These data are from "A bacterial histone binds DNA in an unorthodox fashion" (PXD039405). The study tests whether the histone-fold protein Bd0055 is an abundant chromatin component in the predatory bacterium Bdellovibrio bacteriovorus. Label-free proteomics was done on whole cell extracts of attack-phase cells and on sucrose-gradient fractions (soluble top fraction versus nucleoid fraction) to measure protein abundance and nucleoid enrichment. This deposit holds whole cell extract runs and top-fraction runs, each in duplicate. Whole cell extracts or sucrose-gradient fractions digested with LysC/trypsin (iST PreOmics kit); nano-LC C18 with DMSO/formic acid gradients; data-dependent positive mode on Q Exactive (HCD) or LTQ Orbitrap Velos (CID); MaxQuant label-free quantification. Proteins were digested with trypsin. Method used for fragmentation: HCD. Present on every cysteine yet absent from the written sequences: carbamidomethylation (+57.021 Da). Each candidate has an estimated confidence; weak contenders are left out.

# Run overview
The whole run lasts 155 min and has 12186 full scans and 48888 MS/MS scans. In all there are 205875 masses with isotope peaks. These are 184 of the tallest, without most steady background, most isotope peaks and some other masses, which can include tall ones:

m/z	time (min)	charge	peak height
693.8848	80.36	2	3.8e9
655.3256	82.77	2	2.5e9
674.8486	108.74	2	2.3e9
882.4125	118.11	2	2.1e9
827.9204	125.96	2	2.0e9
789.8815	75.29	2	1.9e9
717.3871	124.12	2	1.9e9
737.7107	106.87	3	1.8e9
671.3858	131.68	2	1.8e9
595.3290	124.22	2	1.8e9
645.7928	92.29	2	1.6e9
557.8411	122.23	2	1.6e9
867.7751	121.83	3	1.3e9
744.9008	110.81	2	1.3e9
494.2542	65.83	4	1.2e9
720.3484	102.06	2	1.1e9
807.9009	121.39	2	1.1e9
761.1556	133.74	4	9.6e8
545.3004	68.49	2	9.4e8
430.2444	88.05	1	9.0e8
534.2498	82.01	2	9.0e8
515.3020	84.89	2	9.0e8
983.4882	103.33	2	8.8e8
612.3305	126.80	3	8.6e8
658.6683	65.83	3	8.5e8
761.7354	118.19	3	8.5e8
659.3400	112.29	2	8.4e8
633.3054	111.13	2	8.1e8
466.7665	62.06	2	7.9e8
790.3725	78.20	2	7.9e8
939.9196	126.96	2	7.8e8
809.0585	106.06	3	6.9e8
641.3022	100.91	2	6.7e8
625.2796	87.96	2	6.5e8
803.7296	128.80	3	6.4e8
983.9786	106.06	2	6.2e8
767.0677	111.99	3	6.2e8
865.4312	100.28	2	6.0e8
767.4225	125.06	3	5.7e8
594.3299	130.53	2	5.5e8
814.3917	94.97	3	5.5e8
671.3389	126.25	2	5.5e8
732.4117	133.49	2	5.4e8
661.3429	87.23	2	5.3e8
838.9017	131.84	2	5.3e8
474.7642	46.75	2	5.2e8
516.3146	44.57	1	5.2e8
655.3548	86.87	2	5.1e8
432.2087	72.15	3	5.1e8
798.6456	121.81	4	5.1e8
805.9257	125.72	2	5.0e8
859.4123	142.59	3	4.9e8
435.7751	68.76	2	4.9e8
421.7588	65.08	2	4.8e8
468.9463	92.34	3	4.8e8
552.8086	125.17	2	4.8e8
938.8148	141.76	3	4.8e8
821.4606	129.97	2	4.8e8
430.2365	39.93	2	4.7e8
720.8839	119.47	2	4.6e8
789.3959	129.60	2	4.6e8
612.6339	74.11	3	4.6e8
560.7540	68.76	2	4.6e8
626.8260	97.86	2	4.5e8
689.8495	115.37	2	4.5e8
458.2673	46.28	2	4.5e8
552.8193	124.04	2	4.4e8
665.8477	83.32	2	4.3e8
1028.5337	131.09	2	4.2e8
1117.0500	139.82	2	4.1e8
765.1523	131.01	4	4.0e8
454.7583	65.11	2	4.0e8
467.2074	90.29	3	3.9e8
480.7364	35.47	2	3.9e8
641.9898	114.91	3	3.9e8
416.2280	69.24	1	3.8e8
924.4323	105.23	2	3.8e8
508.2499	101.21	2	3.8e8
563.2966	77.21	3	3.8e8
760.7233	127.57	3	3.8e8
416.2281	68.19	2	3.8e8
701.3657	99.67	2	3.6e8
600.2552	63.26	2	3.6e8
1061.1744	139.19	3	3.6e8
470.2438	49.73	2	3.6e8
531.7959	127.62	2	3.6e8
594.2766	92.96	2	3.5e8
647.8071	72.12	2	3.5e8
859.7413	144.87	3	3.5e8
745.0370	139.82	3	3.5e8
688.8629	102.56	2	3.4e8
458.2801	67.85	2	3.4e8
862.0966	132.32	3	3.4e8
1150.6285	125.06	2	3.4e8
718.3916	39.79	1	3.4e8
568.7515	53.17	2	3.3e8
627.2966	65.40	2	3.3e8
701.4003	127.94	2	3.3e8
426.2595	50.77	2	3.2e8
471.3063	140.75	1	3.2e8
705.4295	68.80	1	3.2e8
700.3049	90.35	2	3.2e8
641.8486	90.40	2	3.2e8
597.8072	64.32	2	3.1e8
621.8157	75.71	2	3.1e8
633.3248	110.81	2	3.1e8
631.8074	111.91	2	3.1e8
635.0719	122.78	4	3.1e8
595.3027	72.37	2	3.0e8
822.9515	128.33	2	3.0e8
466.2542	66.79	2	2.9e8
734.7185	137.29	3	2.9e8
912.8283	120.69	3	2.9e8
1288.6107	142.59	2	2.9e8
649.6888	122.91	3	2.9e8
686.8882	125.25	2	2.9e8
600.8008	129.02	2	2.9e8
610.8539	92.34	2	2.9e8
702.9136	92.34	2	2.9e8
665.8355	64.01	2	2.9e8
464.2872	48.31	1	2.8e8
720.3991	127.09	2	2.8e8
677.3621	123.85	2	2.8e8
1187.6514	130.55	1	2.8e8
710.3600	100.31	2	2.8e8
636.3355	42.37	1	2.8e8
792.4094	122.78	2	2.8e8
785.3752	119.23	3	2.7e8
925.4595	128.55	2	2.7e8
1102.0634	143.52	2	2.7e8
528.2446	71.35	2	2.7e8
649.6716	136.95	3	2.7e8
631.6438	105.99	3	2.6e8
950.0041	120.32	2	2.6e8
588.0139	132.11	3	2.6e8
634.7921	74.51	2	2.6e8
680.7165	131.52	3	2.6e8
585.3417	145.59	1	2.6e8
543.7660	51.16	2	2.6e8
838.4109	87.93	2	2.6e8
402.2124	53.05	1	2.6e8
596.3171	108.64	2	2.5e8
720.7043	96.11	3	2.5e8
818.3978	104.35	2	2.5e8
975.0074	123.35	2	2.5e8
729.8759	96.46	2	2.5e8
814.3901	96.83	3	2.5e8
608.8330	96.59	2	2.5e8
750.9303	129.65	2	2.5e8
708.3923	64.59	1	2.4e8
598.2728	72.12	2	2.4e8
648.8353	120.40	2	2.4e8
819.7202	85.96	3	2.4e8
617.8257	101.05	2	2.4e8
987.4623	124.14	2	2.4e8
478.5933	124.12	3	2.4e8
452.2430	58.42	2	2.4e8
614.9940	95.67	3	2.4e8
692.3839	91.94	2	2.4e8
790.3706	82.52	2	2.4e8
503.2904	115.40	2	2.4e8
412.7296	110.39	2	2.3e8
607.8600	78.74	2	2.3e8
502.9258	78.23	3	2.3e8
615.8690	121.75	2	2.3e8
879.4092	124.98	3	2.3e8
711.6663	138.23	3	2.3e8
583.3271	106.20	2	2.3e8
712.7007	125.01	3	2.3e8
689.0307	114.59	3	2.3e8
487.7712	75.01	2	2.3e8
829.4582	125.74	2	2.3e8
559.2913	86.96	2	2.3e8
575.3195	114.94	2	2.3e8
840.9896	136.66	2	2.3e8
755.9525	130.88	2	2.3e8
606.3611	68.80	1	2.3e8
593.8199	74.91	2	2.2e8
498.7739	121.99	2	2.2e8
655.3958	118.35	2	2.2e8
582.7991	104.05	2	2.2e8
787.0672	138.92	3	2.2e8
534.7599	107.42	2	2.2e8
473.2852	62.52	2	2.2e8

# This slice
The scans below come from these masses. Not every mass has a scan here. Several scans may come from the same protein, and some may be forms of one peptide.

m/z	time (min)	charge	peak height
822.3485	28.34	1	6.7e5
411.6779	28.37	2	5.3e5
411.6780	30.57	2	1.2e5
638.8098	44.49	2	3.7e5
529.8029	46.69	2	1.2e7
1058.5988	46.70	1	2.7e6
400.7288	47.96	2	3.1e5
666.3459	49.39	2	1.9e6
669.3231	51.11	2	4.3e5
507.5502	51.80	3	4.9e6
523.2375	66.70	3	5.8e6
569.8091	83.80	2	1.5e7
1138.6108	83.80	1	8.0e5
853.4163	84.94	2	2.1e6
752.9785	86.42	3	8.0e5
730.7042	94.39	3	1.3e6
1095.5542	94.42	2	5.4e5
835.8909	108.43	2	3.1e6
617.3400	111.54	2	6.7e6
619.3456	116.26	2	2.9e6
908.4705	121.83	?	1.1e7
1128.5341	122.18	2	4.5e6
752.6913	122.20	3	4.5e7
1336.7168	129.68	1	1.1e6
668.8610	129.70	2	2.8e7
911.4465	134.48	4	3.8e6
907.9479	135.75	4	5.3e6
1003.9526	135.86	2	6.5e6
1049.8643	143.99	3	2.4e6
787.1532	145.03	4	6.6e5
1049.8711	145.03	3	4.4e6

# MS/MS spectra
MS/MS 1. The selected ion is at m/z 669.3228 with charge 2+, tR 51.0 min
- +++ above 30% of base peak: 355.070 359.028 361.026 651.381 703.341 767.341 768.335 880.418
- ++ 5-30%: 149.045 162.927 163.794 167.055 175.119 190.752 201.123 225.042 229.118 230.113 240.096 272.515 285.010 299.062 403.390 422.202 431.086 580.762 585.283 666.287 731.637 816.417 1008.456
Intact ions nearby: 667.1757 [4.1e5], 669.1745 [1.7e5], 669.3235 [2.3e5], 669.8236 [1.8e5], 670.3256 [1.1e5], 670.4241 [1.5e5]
Fragment annotation: y_1 (175.12), y_5 (666.29), y_6 (767.34), y_7 (880.42), b_2 (229.12), y_6-CH4SO (703.34), y_7-CH4SO (816.42), a_2 (201.12)
Assignment: EVTQLTSEM[+15.9949]QR
Chance of being right: 99%
From: Flagellin (hag, Q6MI33)

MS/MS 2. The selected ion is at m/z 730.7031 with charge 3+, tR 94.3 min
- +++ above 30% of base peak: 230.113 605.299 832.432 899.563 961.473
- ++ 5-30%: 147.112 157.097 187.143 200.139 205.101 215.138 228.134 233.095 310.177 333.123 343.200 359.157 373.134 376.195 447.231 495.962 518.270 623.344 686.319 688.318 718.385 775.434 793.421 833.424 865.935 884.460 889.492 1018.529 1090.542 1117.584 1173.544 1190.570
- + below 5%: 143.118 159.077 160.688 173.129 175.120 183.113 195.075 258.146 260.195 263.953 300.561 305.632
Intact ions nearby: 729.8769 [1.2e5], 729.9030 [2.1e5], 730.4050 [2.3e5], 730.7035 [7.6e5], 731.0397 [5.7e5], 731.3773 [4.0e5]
Fragment annotation: y_1 (175.12), y_3 (376.20), y_4 (447.23), y_5 (518.27), y_6 (605.30), y_7 (718.39), y_8 (832.43), y_9 (961.47), y_11 (1190.57), b_2 (215.14), y_11-NH3 (1173.54), a_2 (187.14), int(GV) (157.10), int(SA) (159.08), int(NL-CO) (200.14), int(NL) (228.13), int(TQ) (230.11), int(GVT) (258.15), int(LSAA) (343.20), int(TQE) (359.16)
Assignment: LTSTVDNLGVTQENLSAANSR
Chance of being right: 99%
From: Flagellin (hag, Q6MI33)

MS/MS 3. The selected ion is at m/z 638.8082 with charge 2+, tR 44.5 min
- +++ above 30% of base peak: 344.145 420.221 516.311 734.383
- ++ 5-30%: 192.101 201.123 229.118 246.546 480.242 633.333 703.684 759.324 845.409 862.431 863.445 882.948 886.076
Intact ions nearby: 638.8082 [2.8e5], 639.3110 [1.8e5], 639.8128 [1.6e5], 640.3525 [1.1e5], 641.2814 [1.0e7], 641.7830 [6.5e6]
Fragment annotation: y_4 (420.22), y_6 (633.33), y_7 (734.38), y_8 (862.43), b_2 (229.12), b_3 (344.15), y_8-NH3 (845.41), a_2 (201.12)
Assignment: LDDAQTNVSGTR
Chance of being right: 99%
From: Flagellin (hag, Q6MI33)

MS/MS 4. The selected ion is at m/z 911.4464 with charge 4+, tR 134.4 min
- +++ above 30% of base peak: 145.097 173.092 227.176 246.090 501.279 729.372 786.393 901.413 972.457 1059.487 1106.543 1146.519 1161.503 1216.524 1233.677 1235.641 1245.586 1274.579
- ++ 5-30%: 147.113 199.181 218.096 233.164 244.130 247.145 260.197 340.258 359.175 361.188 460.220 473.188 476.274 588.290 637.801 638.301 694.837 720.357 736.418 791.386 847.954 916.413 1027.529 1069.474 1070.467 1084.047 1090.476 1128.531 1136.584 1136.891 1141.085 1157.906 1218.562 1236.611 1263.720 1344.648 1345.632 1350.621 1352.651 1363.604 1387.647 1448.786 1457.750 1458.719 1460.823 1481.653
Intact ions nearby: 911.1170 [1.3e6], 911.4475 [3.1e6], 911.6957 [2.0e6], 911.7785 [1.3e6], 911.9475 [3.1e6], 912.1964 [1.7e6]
Fragment annotation: y_1 (147.11), y_2 (260.20), y_4 (476.27), y_6 (736.42), y_11 (1233.68), y_13 (1448.79), y_15++ (847.95), y_19++ (1084.05), b_2 (173.09), b_3 (244.13), b_10 (1069.47), b_11 (1216.52), b_12 (1363.60), b_30+++ (1128.53), b_22-NH3++ (1245.59), a_2 (145.10), int(IDDE) (473.19)
Assignment: TAAEGLEHMEFFIDDELM[+15.9949]VSKPGETIFLSEIK
Chance of being right: 90%
From: Ribosome maturation factor RimM (rimM, Q6ML96)

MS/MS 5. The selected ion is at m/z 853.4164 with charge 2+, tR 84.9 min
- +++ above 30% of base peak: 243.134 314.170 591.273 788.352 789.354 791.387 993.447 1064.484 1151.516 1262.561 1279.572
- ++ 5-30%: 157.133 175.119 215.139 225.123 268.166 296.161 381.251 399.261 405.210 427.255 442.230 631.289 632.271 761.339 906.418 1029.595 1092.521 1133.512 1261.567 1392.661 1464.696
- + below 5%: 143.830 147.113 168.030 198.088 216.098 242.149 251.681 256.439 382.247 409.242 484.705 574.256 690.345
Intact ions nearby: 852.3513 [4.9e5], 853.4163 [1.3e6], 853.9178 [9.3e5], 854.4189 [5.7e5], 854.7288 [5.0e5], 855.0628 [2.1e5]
Fragment annotation: y_1 (175.12), y_3 (405.21), y_5 (591.27), y_6 (690.35), y_7 (791.39), y_8 (906.42), y_9 (993.45), y_10 (1064.48), y_11 (1151.52), y_12 (1279.57), y_13 (1392.66), b_2 (243.13), b_3 (314.17), b_4 (427.26), y_11-H2O (1133.51), y_12-H2O (1261.57), y_12-NH3 (1262.56), y_12-H2O++ (631.29), b_2-H2O (225.12), b_3-H2O (296.16), b_4-H2O (409.24), a_2 (215.14), a_4 (399.26), int(QS-H2O) (198.09), int(QS) (216.10), int(IQ) (242.15)
Assignment: ELAIQSASDTVGETER
Chance of being right: 99%
From: Flagellin (hag, Q6MI33)

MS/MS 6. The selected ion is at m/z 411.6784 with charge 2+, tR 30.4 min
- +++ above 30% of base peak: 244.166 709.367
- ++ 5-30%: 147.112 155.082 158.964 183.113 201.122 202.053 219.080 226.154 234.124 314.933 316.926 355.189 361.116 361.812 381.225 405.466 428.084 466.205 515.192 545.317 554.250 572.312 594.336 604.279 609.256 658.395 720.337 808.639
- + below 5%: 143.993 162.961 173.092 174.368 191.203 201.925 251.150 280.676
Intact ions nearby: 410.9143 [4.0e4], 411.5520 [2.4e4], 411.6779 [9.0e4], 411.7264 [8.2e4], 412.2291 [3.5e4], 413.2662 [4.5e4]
Fragment annotation: y_1 (147.11), y_2 (244.17), y_5 (604.28), b_2 (219.08), y_2-H2O (226.15), b_2-CH4SO (155.08), b_5-CH4SO (515.19), int(MND) (361.12)
Assignment: AM[+15.9949]MNDPK
Chance of being right: 98%
From: RNA signal recognition particle (ybaA, Q6MH99)

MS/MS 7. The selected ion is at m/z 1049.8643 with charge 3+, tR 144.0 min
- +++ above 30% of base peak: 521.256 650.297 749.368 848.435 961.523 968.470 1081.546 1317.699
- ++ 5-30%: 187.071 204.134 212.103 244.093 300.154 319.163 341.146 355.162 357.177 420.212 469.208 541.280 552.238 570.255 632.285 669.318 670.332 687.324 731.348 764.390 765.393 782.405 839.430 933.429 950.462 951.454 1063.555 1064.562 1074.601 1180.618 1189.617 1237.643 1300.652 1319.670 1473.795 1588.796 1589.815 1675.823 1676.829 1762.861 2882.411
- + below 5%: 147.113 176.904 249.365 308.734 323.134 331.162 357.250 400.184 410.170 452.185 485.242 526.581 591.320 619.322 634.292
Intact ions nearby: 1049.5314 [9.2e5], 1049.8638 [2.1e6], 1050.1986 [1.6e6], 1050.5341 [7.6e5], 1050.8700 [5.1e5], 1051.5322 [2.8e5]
Fragment annotation: y_1 (147.11), y_2 (204.13), y_3 (319.16), y_4 (420.21), y_5 (521.26), y_6 (650.30), y_7 (749.37), y_8 (848.44), y_9 (961.52), y_10 (1074.60), y_11 (1189.62), y_12 (1317.70), y_14 (1473.80), y_15 (1588.80), y_16 (1675.82), y_17 (1762.86), b_2 (212.10), b_3 (341.15), b_4 (469.21), b_5 (570.26), b_6 (669.32), b_7 (782.41), b_8 (839.43), b_9 (968.47), b_10 (1081.55), b_11 (1180.62), b_12 (1237.64), y_6-H2O (632.29), y_7-H2O (731.35), y_12-NH3 (1300.65), b_3-H2O (323.13), b_4-NH3 (452.19), b_5-H2O (552.24), b_7-H2O (764.39), b_7-NH3 (765.39), b_9-H2O (950.46), b_9-NH3 (951.45), b_10-H2O (1063.56), int(GE) (187.07), int(QD) (244.09), int(LGE) (300.15), int(PEQ) (355.16), int(QDL) (357.18), int(N[+0.9840]GVQ) (400.18), b_10-H2O isotope (1064.56), y_16 isotope (1676.83)
Assignment: NPEQTVLGEIVGFSSN[+0.9840]GVQDLLVVETTDGK as its M+1 isotope
Chance of being right: 90%
From: Ribosome maturation factor RimM (rimM, Q6ML96)

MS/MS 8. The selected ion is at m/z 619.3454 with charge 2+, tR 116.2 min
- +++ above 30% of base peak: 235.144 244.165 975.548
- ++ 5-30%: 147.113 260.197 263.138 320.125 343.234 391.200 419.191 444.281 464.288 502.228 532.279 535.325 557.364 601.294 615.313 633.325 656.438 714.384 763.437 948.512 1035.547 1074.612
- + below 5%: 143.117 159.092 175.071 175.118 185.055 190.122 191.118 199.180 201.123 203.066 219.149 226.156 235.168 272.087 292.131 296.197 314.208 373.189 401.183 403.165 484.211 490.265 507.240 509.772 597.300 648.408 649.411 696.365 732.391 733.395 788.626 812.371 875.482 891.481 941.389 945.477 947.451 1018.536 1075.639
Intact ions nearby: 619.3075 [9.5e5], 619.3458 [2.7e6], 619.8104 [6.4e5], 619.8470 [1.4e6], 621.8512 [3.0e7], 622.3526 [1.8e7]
Fragment annotation: y_1 (147.11), y_2 (244.17), y_3 (343.23), y_4 (444.28), y_5 (557.36), y_6 (656.44), y_9 (975.55), y_10 (1074.61), b_2 (263.14), y_2-H2O (226.16), a_2 (235.14), int(TV) (201.12), int(VLT-H2O) (296.20), int(VLT) (314.21), int(DGF) (320.13), int(VDGF) (419.19)
Assignment: YVDGFVLTVPK
Chance of being right: 99%
From: RNA signal recognition particle (ybaA, Q6MH99)
Another precursor seems to contribute: DSSGQDLAGFLK (2+), giving b_2 (203.07), y_2 (260.20), y_4 (464.29), y_5 (535.33), y_6 (648.41), y_7 (763.44), y_9 (948.51), y_10 (1035.55)

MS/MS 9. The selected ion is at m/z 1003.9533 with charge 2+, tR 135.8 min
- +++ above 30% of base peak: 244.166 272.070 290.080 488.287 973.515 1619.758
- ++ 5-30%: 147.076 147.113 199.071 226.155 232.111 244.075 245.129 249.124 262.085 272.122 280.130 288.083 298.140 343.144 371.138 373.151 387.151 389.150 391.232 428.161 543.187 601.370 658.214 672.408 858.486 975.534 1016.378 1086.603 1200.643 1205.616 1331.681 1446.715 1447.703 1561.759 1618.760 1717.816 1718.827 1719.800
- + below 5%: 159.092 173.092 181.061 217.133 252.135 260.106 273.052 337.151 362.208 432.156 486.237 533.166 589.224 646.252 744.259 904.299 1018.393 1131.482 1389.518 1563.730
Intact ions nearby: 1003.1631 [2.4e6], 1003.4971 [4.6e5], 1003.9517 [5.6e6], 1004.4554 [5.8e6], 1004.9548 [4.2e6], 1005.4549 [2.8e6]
Fragment annotation: y_1 (147.11), y_2 (244.17), y_3 (391.23), y_4 (488.29), y_5 (601.37), y_6 (672.41), y_7 (858.49), y_8 (973.52), y_9 (1086.60), y_10 (1200.64), y_11 (1331.68), y_12 (1446.72), y_14 (1618.76), y_15 (1717.82), b_2 (290.08), b_3 (389.15), y_2-H2O (226.16), b_2-H2O (272.07), b_3-H2O (371.14), b_4-H2O (428.16), b_5-H2O (543.19), b_6-H2O (658.21), b_9-H2O (1016.38), b_12-NH3 (1389.52), a_2 (262.09), int(PF-CO) (217.13), int(CV-CO) (232.11), int(PF) (245.13), int(CV) (260.11), int(VGD) (272.12), int(GDD) (288.08), int(DWA) (373.15), int(VGDD) (387.15), int(CVGD) (432.16), int(IDWA) (486.24), imm W (159.09), y_14 isotope (1619.76), y_15 isotope (1718.83)
Assignment: ECVGDDMNIDWALPFPK
Chance of being right: 99%
From: RNA signal recognition particle (ybaA, Q6MH99)

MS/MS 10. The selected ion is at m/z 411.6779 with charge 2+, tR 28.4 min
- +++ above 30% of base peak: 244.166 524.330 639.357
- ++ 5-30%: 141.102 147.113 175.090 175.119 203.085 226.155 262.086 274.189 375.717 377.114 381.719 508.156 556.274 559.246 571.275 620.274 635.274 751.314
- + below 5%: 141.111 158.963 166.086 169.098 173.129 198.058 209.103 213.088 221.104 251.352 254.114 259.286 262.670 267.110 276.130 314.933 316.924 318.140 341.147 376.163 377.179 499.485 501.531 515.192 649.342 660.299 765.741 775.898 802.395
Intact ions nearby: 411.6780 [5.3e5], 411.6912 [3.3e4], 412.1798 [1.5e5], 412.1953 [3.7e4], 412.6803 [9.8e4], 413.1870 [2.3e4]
Fragment annotation: y_1 (147.11), y_2 (244.17), y_5 (620.27), y_6 (751.31), y_6++ (376.16), b_2 (203.09), y_2-H2O (226.16), y_5-CH4SO (556.27), b_5-CH4SO (515.19), a_2 (175.09), int(M[+15.9949]ND) (377.11), int(MM[+15.9949]ND) (508.16)
Assignment: AMM[+15.9949]NDPK
Chance of being right: 95%
From: RNA signal recognition particle (ybaA, Q6MH99)

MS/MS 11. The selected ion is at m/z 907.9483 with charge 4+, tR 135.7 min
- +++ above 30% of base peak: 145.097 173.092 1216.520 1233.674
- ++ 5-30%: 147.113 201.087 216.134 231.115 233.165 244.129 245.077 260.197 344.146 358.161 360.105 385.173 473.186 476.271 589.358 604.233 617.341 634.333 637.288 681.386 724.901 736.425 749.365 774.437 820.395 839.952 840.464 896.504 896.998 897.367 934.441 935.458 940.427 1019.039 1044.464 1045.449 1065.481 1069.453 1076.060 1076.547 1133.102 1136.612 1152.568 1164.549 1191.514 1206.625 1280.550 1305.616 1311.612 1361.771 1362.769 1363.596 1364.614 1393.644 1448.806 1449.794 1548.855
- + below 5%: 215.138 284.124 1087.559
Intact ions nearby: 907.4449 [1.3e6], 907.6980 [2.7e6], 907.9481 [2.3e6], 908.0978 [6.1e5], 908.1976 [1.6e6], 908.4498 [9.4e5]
Fragment annotation: y_1 (147.11), y_2 (260.20), y_4 (476.27), y_5 (589.36), y_6 (736.43), y_10 (1136.61), y_11 (1233.67), y_11++ (617.34), y_12 (1361.77), y_12++ (681.39), y_13 (1448.81), y_13++ (724.90), y_14++ (774.44), y_15++ (839.95), y_16++ (896.50), y_19++ (1076.06), b_2 (173.09), b_3 (244.13), b_9 (940.43), b_10 (1069.45), b_11 (1216.52), b_12 (1363.60), a_2 (145.10), a_3 (216.13), int(AE) (201.09), int(TI) (215.14), int(MV) (231.12), int(DE) (245.08), int(PGE) (284.12), int(IDD) (344.15), int(DEL) (358.16), int(DDE) (360.11), int(PGET) (385.17), int(IDDE) (473.19), y_12 isotope (1362.77)
Assignment: TAAEGLEHMEFFIDDELMVSKPGETIFLSEIK as its M+2 isotope
Chance of being right: 99%
From: Ribosome maturation factor RimM (rimM, Q6ML96)

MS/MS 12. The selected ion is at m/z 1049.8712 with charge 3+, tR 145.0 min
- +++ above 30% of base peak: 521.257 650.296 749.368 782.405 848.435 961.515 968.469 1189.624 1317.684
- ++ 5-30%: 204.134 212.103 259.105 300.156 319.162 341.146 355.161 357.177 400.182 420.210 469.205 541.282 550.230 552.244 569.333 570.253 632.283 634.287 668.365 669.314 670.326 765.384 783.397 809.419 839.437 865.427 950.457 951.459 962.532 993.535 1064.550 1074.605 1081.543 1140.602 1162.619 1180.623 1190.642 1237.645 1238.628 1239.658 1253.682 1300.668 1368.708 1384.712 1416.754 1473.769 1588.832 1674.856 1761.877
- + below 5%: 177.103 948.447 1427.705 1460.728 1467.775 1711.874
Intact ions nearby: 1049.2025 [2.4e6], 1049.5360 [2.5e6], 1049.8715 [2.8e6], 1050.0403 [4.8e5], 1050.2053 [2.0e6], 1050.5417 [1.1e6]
Fragment annotation: y_2 (204.13), y_3 (319.16), y_4 (420.21), y_5 (521.26), y_6 (650.30), y_7 (749.37), y_8 (848.44), y_9 (961.52), y_10 (1074.61), y_11 (1189.62), y_12 (1317.68), y_13 (1416.75), y_14 (1473.77), y_16 (1674.86), y_17 (1761.88), b_2 (212.10), b_3 (341.15), b_4 (469.21), b_5 (570.25), b_6 (669.31), b_7 (782.41), b_9 (968.47), b_10 (1081.54), b_11 (1180.62), b_12 (1237.65), b_13 (1384.71), y_6-H2O (632.28), y_12-NH3 (1300.67), b_5-H2O (552.24), b_7-NH3 (765.38), b_9-H2O (950.46), b_11-H2O (1162.62), int(SNG) (259.11), int(LGE) (300.16), int(PEQ) (355.16), int(QDL) (357.18), int(GVQD) (400.18), int(PEQTVL) (668.37), b_9-H2O isotope (951.46)
Assignment: NPEQTVLGEIVGFSSNGVQDLLVVETTDGK as its M+2 isotope
Chance of being right: 99%
From: Ribosome maturation factor RimM (rimM, Q6ML96)

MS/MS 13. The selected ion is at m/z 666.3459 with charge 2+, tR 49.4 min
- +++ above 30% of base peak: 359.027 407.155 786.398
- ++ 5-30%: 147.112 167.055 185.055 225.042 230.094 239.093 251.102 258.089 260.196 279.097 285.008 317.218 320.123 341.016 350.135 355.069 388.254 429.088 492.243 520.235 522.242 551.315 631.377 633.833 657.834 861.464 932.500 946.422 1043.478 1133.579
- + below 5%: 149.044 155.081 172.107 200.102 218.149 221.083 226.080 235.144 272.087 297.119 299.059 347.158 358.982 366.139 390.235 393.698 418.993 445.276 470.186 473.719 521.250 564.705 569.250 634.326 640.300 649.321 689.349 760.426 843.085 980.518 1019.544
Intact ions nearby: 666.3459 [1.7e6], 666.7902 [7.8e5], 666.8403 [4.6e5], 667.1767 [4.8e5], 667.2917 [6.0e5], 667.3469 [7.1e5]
Fragment annotation: y_1 (147.11), y_2 (218.15), y_3 (317.22), y_4 (388.25), y_5 (551.32), parent-NH3++ (657.83)
Assignment: LEPTNEPYAVAK
Chance of being right: 45%
From: GDP-L-fucose synthase (fcl, Q72QA7, Leptospira interrogans), if the peptide is right
Another precursor seems to contribute: QANSATEAGLAATK (2+), giving b_2 (200.10), y_4 (390.24), y_7 (631.38), y_9 (861.46), y_10 (932.50), y_12 (1133.58)

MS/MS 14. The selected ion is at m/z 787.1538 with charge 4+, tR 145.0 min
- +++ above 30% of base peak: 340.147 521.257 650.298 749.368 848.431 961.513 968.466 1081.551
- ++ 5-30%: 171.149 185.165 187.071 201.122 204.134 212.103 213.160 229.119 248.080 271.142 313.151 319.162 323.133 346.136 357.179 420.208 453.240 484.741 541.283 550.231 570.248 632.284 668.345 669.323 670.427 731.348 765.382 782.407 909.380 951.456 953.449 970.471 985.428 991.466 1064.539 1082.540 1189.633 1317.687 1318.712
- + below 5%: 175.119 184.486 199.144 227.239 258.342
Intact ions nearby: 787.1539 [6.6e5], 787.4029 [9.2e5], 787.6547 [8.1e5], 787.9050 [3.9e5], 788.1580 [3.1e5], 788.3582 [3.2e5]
Fragment annotation: y_2 (204.13), y_3 (319.16), y_4 (420.21), y_5 (521.26), y_6 (650.30), y_7 (749.37), y_8 (848.43), y_9 (961.51), y_11 (1189.63), y_12 (1317.69), b_2 (212.10), b_5 (570.25), b_6 (669.32), b_7 (782.41), b_9 (968.47), b_10 (1081.55), y_6-H2O (632.28), y_7-H2O (731.35), b_3-H2O (323.13), b_7-NH3 (765.38), b_9-NH3 (951.46), b_10-NH3 (1064.54), a_3 (313.15), int(VV-CO) (171.15), int(VL-CO) (185.17), int(GE) (187.07), int(VV) (199.14), int(TV) (201.12), int(VL) (213.16), int(DL) (229.12), int(NGV) (271.14), int(SSNG) (346.14), int(QDL) (357.18)
Assignment: NPEQTVLGEIVGFSSNGVQDLLVVETTDGK
Chance of being right: 99%
From: Ribosome maturation factor RimM (rimM, Q6ML96)

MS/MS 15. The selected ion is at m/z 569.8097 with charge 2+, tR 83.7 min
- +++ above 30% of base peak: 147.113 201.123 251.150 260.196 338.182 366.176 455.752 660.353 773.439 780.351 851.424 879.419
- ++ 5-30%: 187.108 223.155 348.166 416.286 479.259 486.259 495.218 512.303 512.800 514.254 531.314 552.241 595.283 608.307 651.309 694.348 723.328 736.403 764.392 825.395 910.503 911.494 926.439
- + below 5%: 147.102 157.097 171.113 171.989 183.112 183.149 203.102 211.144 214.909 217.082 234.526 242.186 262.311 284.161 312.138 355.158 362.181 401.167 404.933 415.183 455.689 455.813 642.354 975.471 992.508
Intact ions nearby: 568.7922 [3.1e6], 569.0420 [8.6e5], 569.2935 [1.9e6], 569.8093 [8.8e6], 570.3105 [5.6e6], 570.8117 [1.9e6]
Fragment annotation: y_1 (147.11), y_2 (260.20), y_4 (416.29), y_5 (531.31), y_6 (660.35), y_7 (773.44), y_8 (910.50), y_8++ (455.75), b_3 (366.18), b_4 (479.26), b_5 (608.31), b_6 (723.33), b_7 (780.35), b_8 (879.42), b_9 (992.51), y_2-H2O (242.19), y_6-H2O (642.35), b_3-H2O (348.17), a_2 (201.12), a_3 (338.18), a_8 (851.42), int(GV) (157.10), int(LH-CO) (223.16), int(LH) (251.15), int(EDGV) (401.17), int(LEDG) (415.18), int(HLED) (495.22)
Assignment: DLHLEDGVIK
Chance of being right: 99%
From: Swiss Army Knife 2H phosphoesterase domain-containing protein (Bd2054, Q6MLF7)

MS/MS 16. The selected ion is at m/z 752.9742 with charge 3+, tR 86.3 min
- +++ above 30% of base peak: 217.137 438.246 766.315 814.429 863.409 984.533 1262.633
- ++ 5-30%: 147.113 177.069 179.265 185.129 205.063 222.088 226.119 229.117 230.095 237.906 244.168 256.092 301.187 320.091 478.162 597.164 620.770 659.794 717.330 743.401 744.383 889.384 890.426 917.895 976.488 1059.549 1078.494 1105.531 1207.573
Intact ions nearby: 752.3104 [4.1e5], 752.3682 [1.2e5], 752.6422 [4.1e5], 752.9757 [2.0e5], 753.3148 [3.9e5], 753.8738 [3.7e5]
Fragment annotation: nothing assigned
Assignment: no reliable match

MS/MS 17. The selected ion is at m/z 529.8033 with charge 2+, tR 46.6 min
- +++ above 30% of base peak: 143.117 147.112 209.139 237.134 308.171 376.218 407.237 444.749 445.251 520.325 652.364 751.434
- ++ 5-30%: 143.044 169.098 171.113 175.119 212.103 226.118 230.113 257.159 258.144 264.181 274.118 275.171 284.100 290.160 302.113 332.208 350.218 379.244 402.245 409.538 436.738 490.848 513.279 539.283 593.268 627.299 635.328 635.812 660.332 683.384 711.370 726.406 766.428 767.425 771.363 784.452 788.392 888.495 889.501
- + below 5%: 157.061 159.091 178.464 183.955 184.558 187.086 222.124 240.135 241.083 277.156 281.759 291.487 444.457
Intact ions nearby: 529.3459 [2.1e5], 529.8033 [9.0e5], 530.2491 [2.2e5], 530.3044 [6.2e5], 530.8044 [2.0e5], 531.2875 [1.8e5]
Fragment annotation: y_1 (147.11), y_2 (275.17), y_3 (376.22), y_4 (539.28), y_5 (652.36), y_6 (751.43), y_7 (888.50), y_7++ (444.75), b_2 (171.11), b_3 (308.17), b_4 (407.24), b_5 (520.33), b_6 (683.38), y_2-H2O (257.16), y_2-NH3 (258.14), y_5-NH3 (635.33), b_3-H2O (290.16), b_7-H2O (766.43), a_2 (143.12), a_4 (379.24), int(VH-CO) (209.14), int(TQ-H2O) (212.10), int(TQ) (230.11), int(VH) (237.13), int(LY) (277.16), int(HVL) (350.22), int(HVLY) (513.28), y_7++ isotope (445.25)
Assignment: AVHVLYTQK
Chance of being right: 99%
From: Swiss Army Knife 2H phosphoesterase domain-containing protein (Bd2054, Q6MLF7)

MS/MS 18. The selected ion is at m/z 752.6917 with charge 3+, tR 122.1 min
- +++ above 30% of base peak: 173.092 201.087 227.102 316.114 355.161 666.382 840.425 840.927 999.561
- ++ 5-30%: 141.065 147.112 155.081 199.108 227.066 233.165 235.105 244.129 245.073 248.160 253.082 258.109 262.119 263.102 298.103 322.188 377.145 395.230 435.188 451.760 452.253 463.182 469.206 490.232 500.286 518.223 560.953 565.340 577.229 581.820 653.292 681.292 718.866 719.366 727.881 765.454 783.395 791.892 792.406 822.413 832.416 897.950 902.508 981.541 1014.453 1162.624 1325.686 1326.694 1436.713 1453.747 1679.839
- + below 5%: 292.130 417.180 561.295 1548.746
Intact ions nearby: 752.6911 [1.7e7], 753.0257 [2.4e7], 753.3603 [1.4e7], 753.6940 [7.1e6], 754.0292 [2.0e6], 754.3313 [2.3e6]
Fragment annotation: y_1 (147.11), y_2 (248.16), y_3 (395.23), y_4 (452.25), y_5 (565.34), y_6 (666.38), y_7 (765.45), y_8 (902.51), y_8++ (451.76), y_9 (999.56), y_9++ (500.29), y_10 (1162.62), y_10++ (581.82), y_11 (1325.69), y_12 (1453.75), y_13++ (791.89), y_14 (1679.84), y_14++ (840.43), b_2 (201.09), b_3 (316.11), b_4 (463.18), b_5 (577.23), y_9-H2O (981.54), y_12-NH3 (1436.71), y_12-NH3++ (718.87), b_3-H2O (298.10), a_2 (173.09), a_4 (435.19), int(PE-CO) (199.11), int(PE) (227.10), int(DF-CO) (235.11), int(EQ) (258.11), int(FN) (262.12), int(DF) (263.10), int(QY) (292.13), int(PEQ) (355.16), int(DFN) (377.15), int(NPEQ) (469.21), int(PEQY) (518.22), int(PEQYY) (681.29), y_12-NH3++ isotope (719.37), y_14++ isotope (840.93), y_11 isotope (1326.69)
Assignment: AEDFNPEQYYPHVTLGFTK
Chance of being right: 99%
From: Swiss Army Knife 2H phosphoesterase domain-containing protein (Bd2054, Q6MLF7)

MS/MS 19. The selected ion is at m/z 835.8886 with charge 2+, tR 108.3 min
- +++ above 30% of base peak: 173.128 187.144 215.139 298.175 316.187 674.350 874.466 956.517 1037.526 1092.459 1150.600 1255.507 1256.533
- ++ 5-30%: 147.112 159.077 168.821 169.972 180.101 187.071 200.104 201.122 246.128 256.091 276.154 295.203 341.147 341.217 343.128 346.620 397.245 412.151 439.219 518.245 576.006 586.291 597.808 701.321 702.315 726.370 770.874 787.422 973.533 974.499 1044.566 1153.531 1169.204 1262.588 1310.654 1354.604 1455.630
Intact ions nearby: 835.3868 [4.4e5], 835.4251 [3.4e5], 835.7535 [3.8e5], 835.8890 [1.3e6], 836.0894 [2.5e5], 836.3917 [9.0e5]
Fragment annotation: y_5 (518.25), y_6 (674.35), y_7 (787.42), y_8 (874.47), y_9 (1037.53), y_10 (1150.60), y_11 (1310.65), b_2 (187.07), b_10 (1153.53), b_3-H2O (256.09), b_4-H2O (343.13), a_2 (159.08)
Assignment: DASSCIYSLRPSESV
Chance of being right: 99%
From: Swiss Army Knife 2H phosphoesterase domain-containing protein (Bd2054, Q6MLF7)
Another precursor seems to contribute: TITVYGGNYDFYEK (2+), giving y_1 (147.11), b_2 (215.14), y_2 (276.15), b_3 (316.19), y_3 (439.22), y_4 (586.29), y_9 (1092.46), y_11 (1354.60)

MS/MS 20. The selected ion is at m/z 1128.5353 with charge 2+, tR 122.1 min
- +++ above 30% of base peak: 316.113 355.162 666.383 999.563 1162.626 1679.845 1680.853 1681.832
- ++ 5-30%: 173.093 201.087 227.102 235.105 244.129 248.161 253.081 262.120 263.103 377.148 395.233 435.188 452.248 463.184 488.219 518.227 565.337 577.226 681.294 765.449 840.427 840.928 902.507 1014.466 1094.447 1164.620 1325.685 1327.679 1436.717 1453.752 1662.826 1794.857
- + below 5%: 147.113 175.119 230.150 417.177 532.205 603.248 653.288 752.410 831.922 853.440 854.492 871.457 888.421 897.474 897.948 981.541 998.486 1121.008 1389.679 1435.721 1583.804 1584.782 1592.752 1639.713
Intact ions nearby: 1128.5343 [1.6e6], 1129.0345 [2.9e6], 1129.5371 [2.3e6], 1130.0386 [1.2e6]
Same neutral mass as scan 18, at another charge and at about the same time. Recurring here: scan 18's y_7, y_8, y_9, y_10, y_11, y_12, y_14 and y_14++.
Fragment annotation: y_1 (147.11), y_2 (248.16), y_3 (395.23), y_4 (452.25), y_5 (565.34), y_6 (666.38), y_7 (765.45), y_8 (902.51), y_9 (999.56), y_10 (1162.63), y_11 (1325.69), y_12 (1453.75), y_14 (1679.85), y_14++ (840.43), b_2 (201.09), b_3 (316.11), b_4 (463.18), b_5 (577.23), b_9 (1094.45), y_2-H2O (230.15), y_9-H2O (981.54), y_12-H2O (1435.72), y_12-NH3 (1436.72), y_14-NH3 (1662.83), y_14-NH3++ (831.92), a_2 (173.09), a_4 (435.19), int(PE) (227.10), int(FN) (262.12), int(DF) (263.10), int(PEQ) (355.16), int(DFN) (377.15), int(PEQY) (518.23), y_14++ isotope (840.93), y_14 isotope (1680.85)
Assignment: AEDFNPEQYYPHVTLGFTK
Chance of being right: 99%
From: Swiss Army Knife 2H phosphoesterase domain-containing protein (Bd2054, Q6MLF7)

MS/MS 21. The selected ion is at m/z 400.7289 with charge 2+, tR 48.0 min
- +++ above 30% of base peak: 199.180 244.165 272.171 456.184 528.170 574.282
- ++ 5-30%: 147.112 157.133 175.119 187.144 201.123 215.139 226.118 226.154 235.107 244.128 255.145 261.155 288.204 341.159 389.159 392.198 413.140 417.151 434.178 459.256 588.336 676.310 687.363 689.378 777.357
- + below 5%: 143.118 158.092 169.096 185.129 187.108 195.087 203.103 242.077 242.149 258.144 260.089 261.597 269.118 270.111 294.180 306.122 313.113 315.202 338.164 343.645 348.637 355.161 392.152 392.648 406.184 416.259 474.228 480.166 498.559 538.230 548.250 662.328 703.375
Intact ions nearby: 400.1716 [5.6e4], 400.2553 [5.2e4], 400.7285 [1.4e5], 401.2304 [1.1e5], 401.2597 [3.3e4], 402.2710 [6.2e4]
Fragment annotation: y_1 (147.11), y_2 (244.17), y_3 (315.20), y_5 (459.26), y_6 (574.28), y_7 (687.36), y_2-H2O (226.15), a_2 (199.18), int(DGS-H2O) (242.08), int(DGS) (260.09)
Assignment: LLDGSAPK
Chance of being right: 99%
From: Flagellin (hag, Q6MI33)

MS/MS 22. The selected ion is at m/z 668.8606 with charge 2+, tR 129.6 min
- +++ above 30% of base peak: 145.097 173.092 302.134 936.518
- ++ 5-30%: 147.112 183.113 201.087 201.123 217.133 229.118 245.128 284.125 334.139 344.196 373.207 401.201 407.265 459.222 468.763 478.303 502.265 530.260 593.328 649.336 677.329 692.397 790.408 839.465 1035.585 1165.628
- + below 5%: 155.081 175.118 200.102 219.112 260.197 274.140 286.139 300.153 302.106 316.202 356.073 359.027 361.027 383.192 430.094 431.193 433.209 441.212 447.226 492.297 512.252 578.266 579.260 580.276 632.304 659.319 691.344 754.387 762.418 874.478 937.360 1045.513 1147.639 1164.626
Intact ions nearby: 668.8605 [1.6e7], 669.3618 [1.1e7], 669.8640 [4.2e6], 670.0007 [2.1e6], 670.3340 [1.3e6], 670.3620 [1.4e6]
Fragment annotation: y_1 (147.11), y_2 (260.20), y_3 (407.27), y_4 (478.30), y_5 (593.33), y_6 (692.40), y_7 (839.47), y_8 (936.52), y_8++ (468.76), y_9 (1035.59), y_10 (1164.63), b_2 (173.09), b_3 (302.13), b_4 (401.20), b_2-H2O (155.08), b_3-H2O (284.13), b_4-H2O (383.19), a_2 (145.10), a_3 (274.14), a_4 (373.21), int(AE) (201.09), int(EV-CO) (201.12), int(PF-CO) (217.13), int(AF) (219.11), int(EV) (229.12), int(PF) (245.13), int(VDA) (286.14), int(AEV) (300.15), int(DAF) (334.14), int(VPF) (344.20), int(FVDA) (433.21), int(DAFI) (447.23), int(PFVD) (459.22), int(PFVDA) (530.26), int(PFVDAF) (677.33), y_10 isotope (1165.63)
Assignment: TAEVPFVDAFIK
Chance of being right: 99%
From: Ribosome maturation factor RimM (rimM, Q6ML96)

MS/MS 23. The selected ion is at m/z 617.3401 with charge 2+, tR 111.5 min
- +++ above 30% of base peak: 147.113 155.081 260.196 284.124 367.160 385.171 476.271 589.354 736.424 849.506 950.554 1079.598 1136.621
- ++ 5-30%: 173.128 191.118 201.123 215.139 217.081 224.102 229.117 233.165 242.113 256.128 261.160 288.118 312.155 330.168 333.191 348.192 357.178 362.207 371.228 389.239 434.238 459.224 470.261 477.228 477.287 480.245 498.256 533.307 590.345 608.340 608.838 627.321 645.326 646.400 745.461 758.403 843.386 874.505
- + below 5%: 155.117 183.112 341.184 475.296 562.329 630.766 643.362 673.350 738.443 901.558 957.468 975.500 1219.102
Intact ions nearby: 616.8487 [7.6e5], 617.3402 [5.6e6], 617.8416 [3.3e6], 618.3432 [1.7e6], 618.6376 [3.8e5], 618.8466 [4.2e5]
Against scan 4, this peptide measures about 2409.09 Da lighter. The peaks in common include that scan's y_1, y_2, y_4 and y_6.
Fragment annotation: y_1 (147.11), y_2 (260.20), y_3 (389.24), y_4 (476.27), y_5 (589.35), y_6 (736.42), y_7 (849.51), y_8 (950.55), y_9 (1079.60), y_10 (1136.62), b_2 (155.08), b_3 (284.12), b_4 (385.17), b_5 (498.26), b_6 (645.33), b_7 (758.40), y_3-H2O (371.23), b_4-H2O (367.16), b_5-H2O (480.25), a_3 (256.13), a_4 (357.18), a_5 (470.26), parent-H2O++ (608.34), int(LS-CO) (173.13), int(LS-H2O) (183.11), int(LS) (201.12), int(TI) (215.14), int(SE) (217.08), int(IF-CO) (233.17), int(IF) (261.16), int(GET) (288.12), int(LSE-H2O) (312.16), int(LSE) (330.17), int(FLS) (348.19), int(TIF) (362.21)
Assignment: PGETIFLSEIK
Chance of being right: 99%
From: Ribosome maturation factor RimM (rimM, Q6ML96)

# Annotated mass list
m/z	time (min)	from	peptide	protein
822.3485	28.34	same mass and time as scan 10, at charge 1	AMM[+15.9949]NDPK	ybaA
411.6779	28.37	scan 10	AMM[+15.9949]NDPK	ybaA
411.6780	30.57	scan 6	AM[+15.9949]MNDPK	ybaA
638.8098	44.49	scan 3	LDDAQTNVSGTR	hag
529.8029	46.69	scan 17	AVHVLYTQK	Swiss Army Knife 2H phosphoesterase domain-containing protein (Q6MLF7)
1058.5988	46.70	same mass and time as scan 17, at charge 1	AVHVLYTQK	Swiss Army Knife 2H phosphoesterase domain-containing protein (Q6MLF7)
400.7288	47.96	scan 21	LLDGSAPK	hag
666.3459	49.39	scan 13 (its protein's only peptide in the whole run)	LEPTNEPYAVAK (only a guess)	fcl, if the peptide is right (rests on one peptide)
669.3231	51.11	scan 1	EVTQLTSEM[+15.9949]QR	hag
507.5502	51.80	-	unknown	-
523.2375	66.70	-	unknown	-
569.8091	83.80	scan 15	DLHLEDGVIK	Swiss Army Knife 2H phosphoesterase domain-containing protein (Q6MLF7)
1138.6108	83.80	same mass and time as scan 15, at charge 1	DLHLEDGVIK	Swiss Army Knife 2H phosphoesterase domain-containing protein (Q6MLF7)
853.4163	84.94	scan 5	ELAIQSASDTVGETER	hag
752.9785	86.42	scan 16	unknown	-
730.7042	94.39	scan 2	LTSTVDNLGVTQENLSAANSR	hag
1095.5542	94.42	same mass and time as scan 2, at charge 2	LTSTVDNLGVTQENLSAANSR	hag
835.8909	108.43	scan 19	DASSCIYSLRPSESV	Swiss Army Knife 2H phosphoesterase domain-containing protein (Q6MLF7)
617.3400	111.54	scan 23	PGETIFLSEIK	rimM
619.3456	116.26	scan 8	YVDGFVLTVPK	ybaA
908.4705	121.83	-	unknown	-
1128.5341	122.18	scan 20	AEDFNPEQYYPHVTLGFTK	Swiss Army Knife 2H phosphoesterase domain-containing protein (Q6MLF7)
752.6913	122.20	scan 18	AEDFNPEQYYPHVTLGFTK	Swiss Army Knife 2H phosphoesterase domain-containing protein (Q6MLF7)
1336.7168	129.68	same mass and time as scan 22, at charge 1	TAEVPFVDAFIK	rimM
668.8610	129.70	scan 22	TAEVPFVDAFIK	rimM
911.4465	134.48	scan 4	TAAEGLEHMEFFIDDELM[+15.9949]VSKPGETIFLSEIK	rimM
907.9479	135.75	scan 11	TAAEGLEHMEFFIDDELMVSKPGETIFLSEIK as its M+2 isotope	rimM
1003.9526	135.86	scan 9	ECVGDDMNIDWALPFPK	ybaA
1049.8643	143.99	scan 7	NPEQTVLGEIVGFSSN[+0.9840]GVQDLLVVETTDGK as its M+1 isotope	rimM
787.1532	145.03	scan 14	NPEQTVLGEIVGFSSNGVQDLLVVETTDGK	rimM
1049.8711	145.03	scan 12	NPEQTVLGEIVGFSSNGVQDLLVVETTDGK as its M+2 isotope	rimM

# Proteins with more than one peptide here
- Scans 1, 2, 3, 5 and 21: 5 peptides of Flagellin (hag, Q6MI33). These scans cover residues 94-109, 115-125, 137-144, 194-205 and 215-235 of its 277 residues.
- Scans 4, 7, 11, 12, 14, 22 and 23: 4 peptides of Ribosome maturation factor RimM (rimM, Q6ML96). These scans cover residues 76-107 and 113-154 of its 177 residues.
- Scans 6, 8, 9 and 10: 3 peptides of RNA signal recognition particle (ybaA, Q6MH99). These scans cover residues 4-14, 41-57 and 86-92 of its 119 residues.
- Scans 15, 17, 18, 19 and 20: 4 peptides of Swiss Army Knife 2H phosphoesterase domain-containing protein (Bd2054, Q6MLF7). These scans cover residues 151-159, 163-181 and 183-207 of its 209 residues.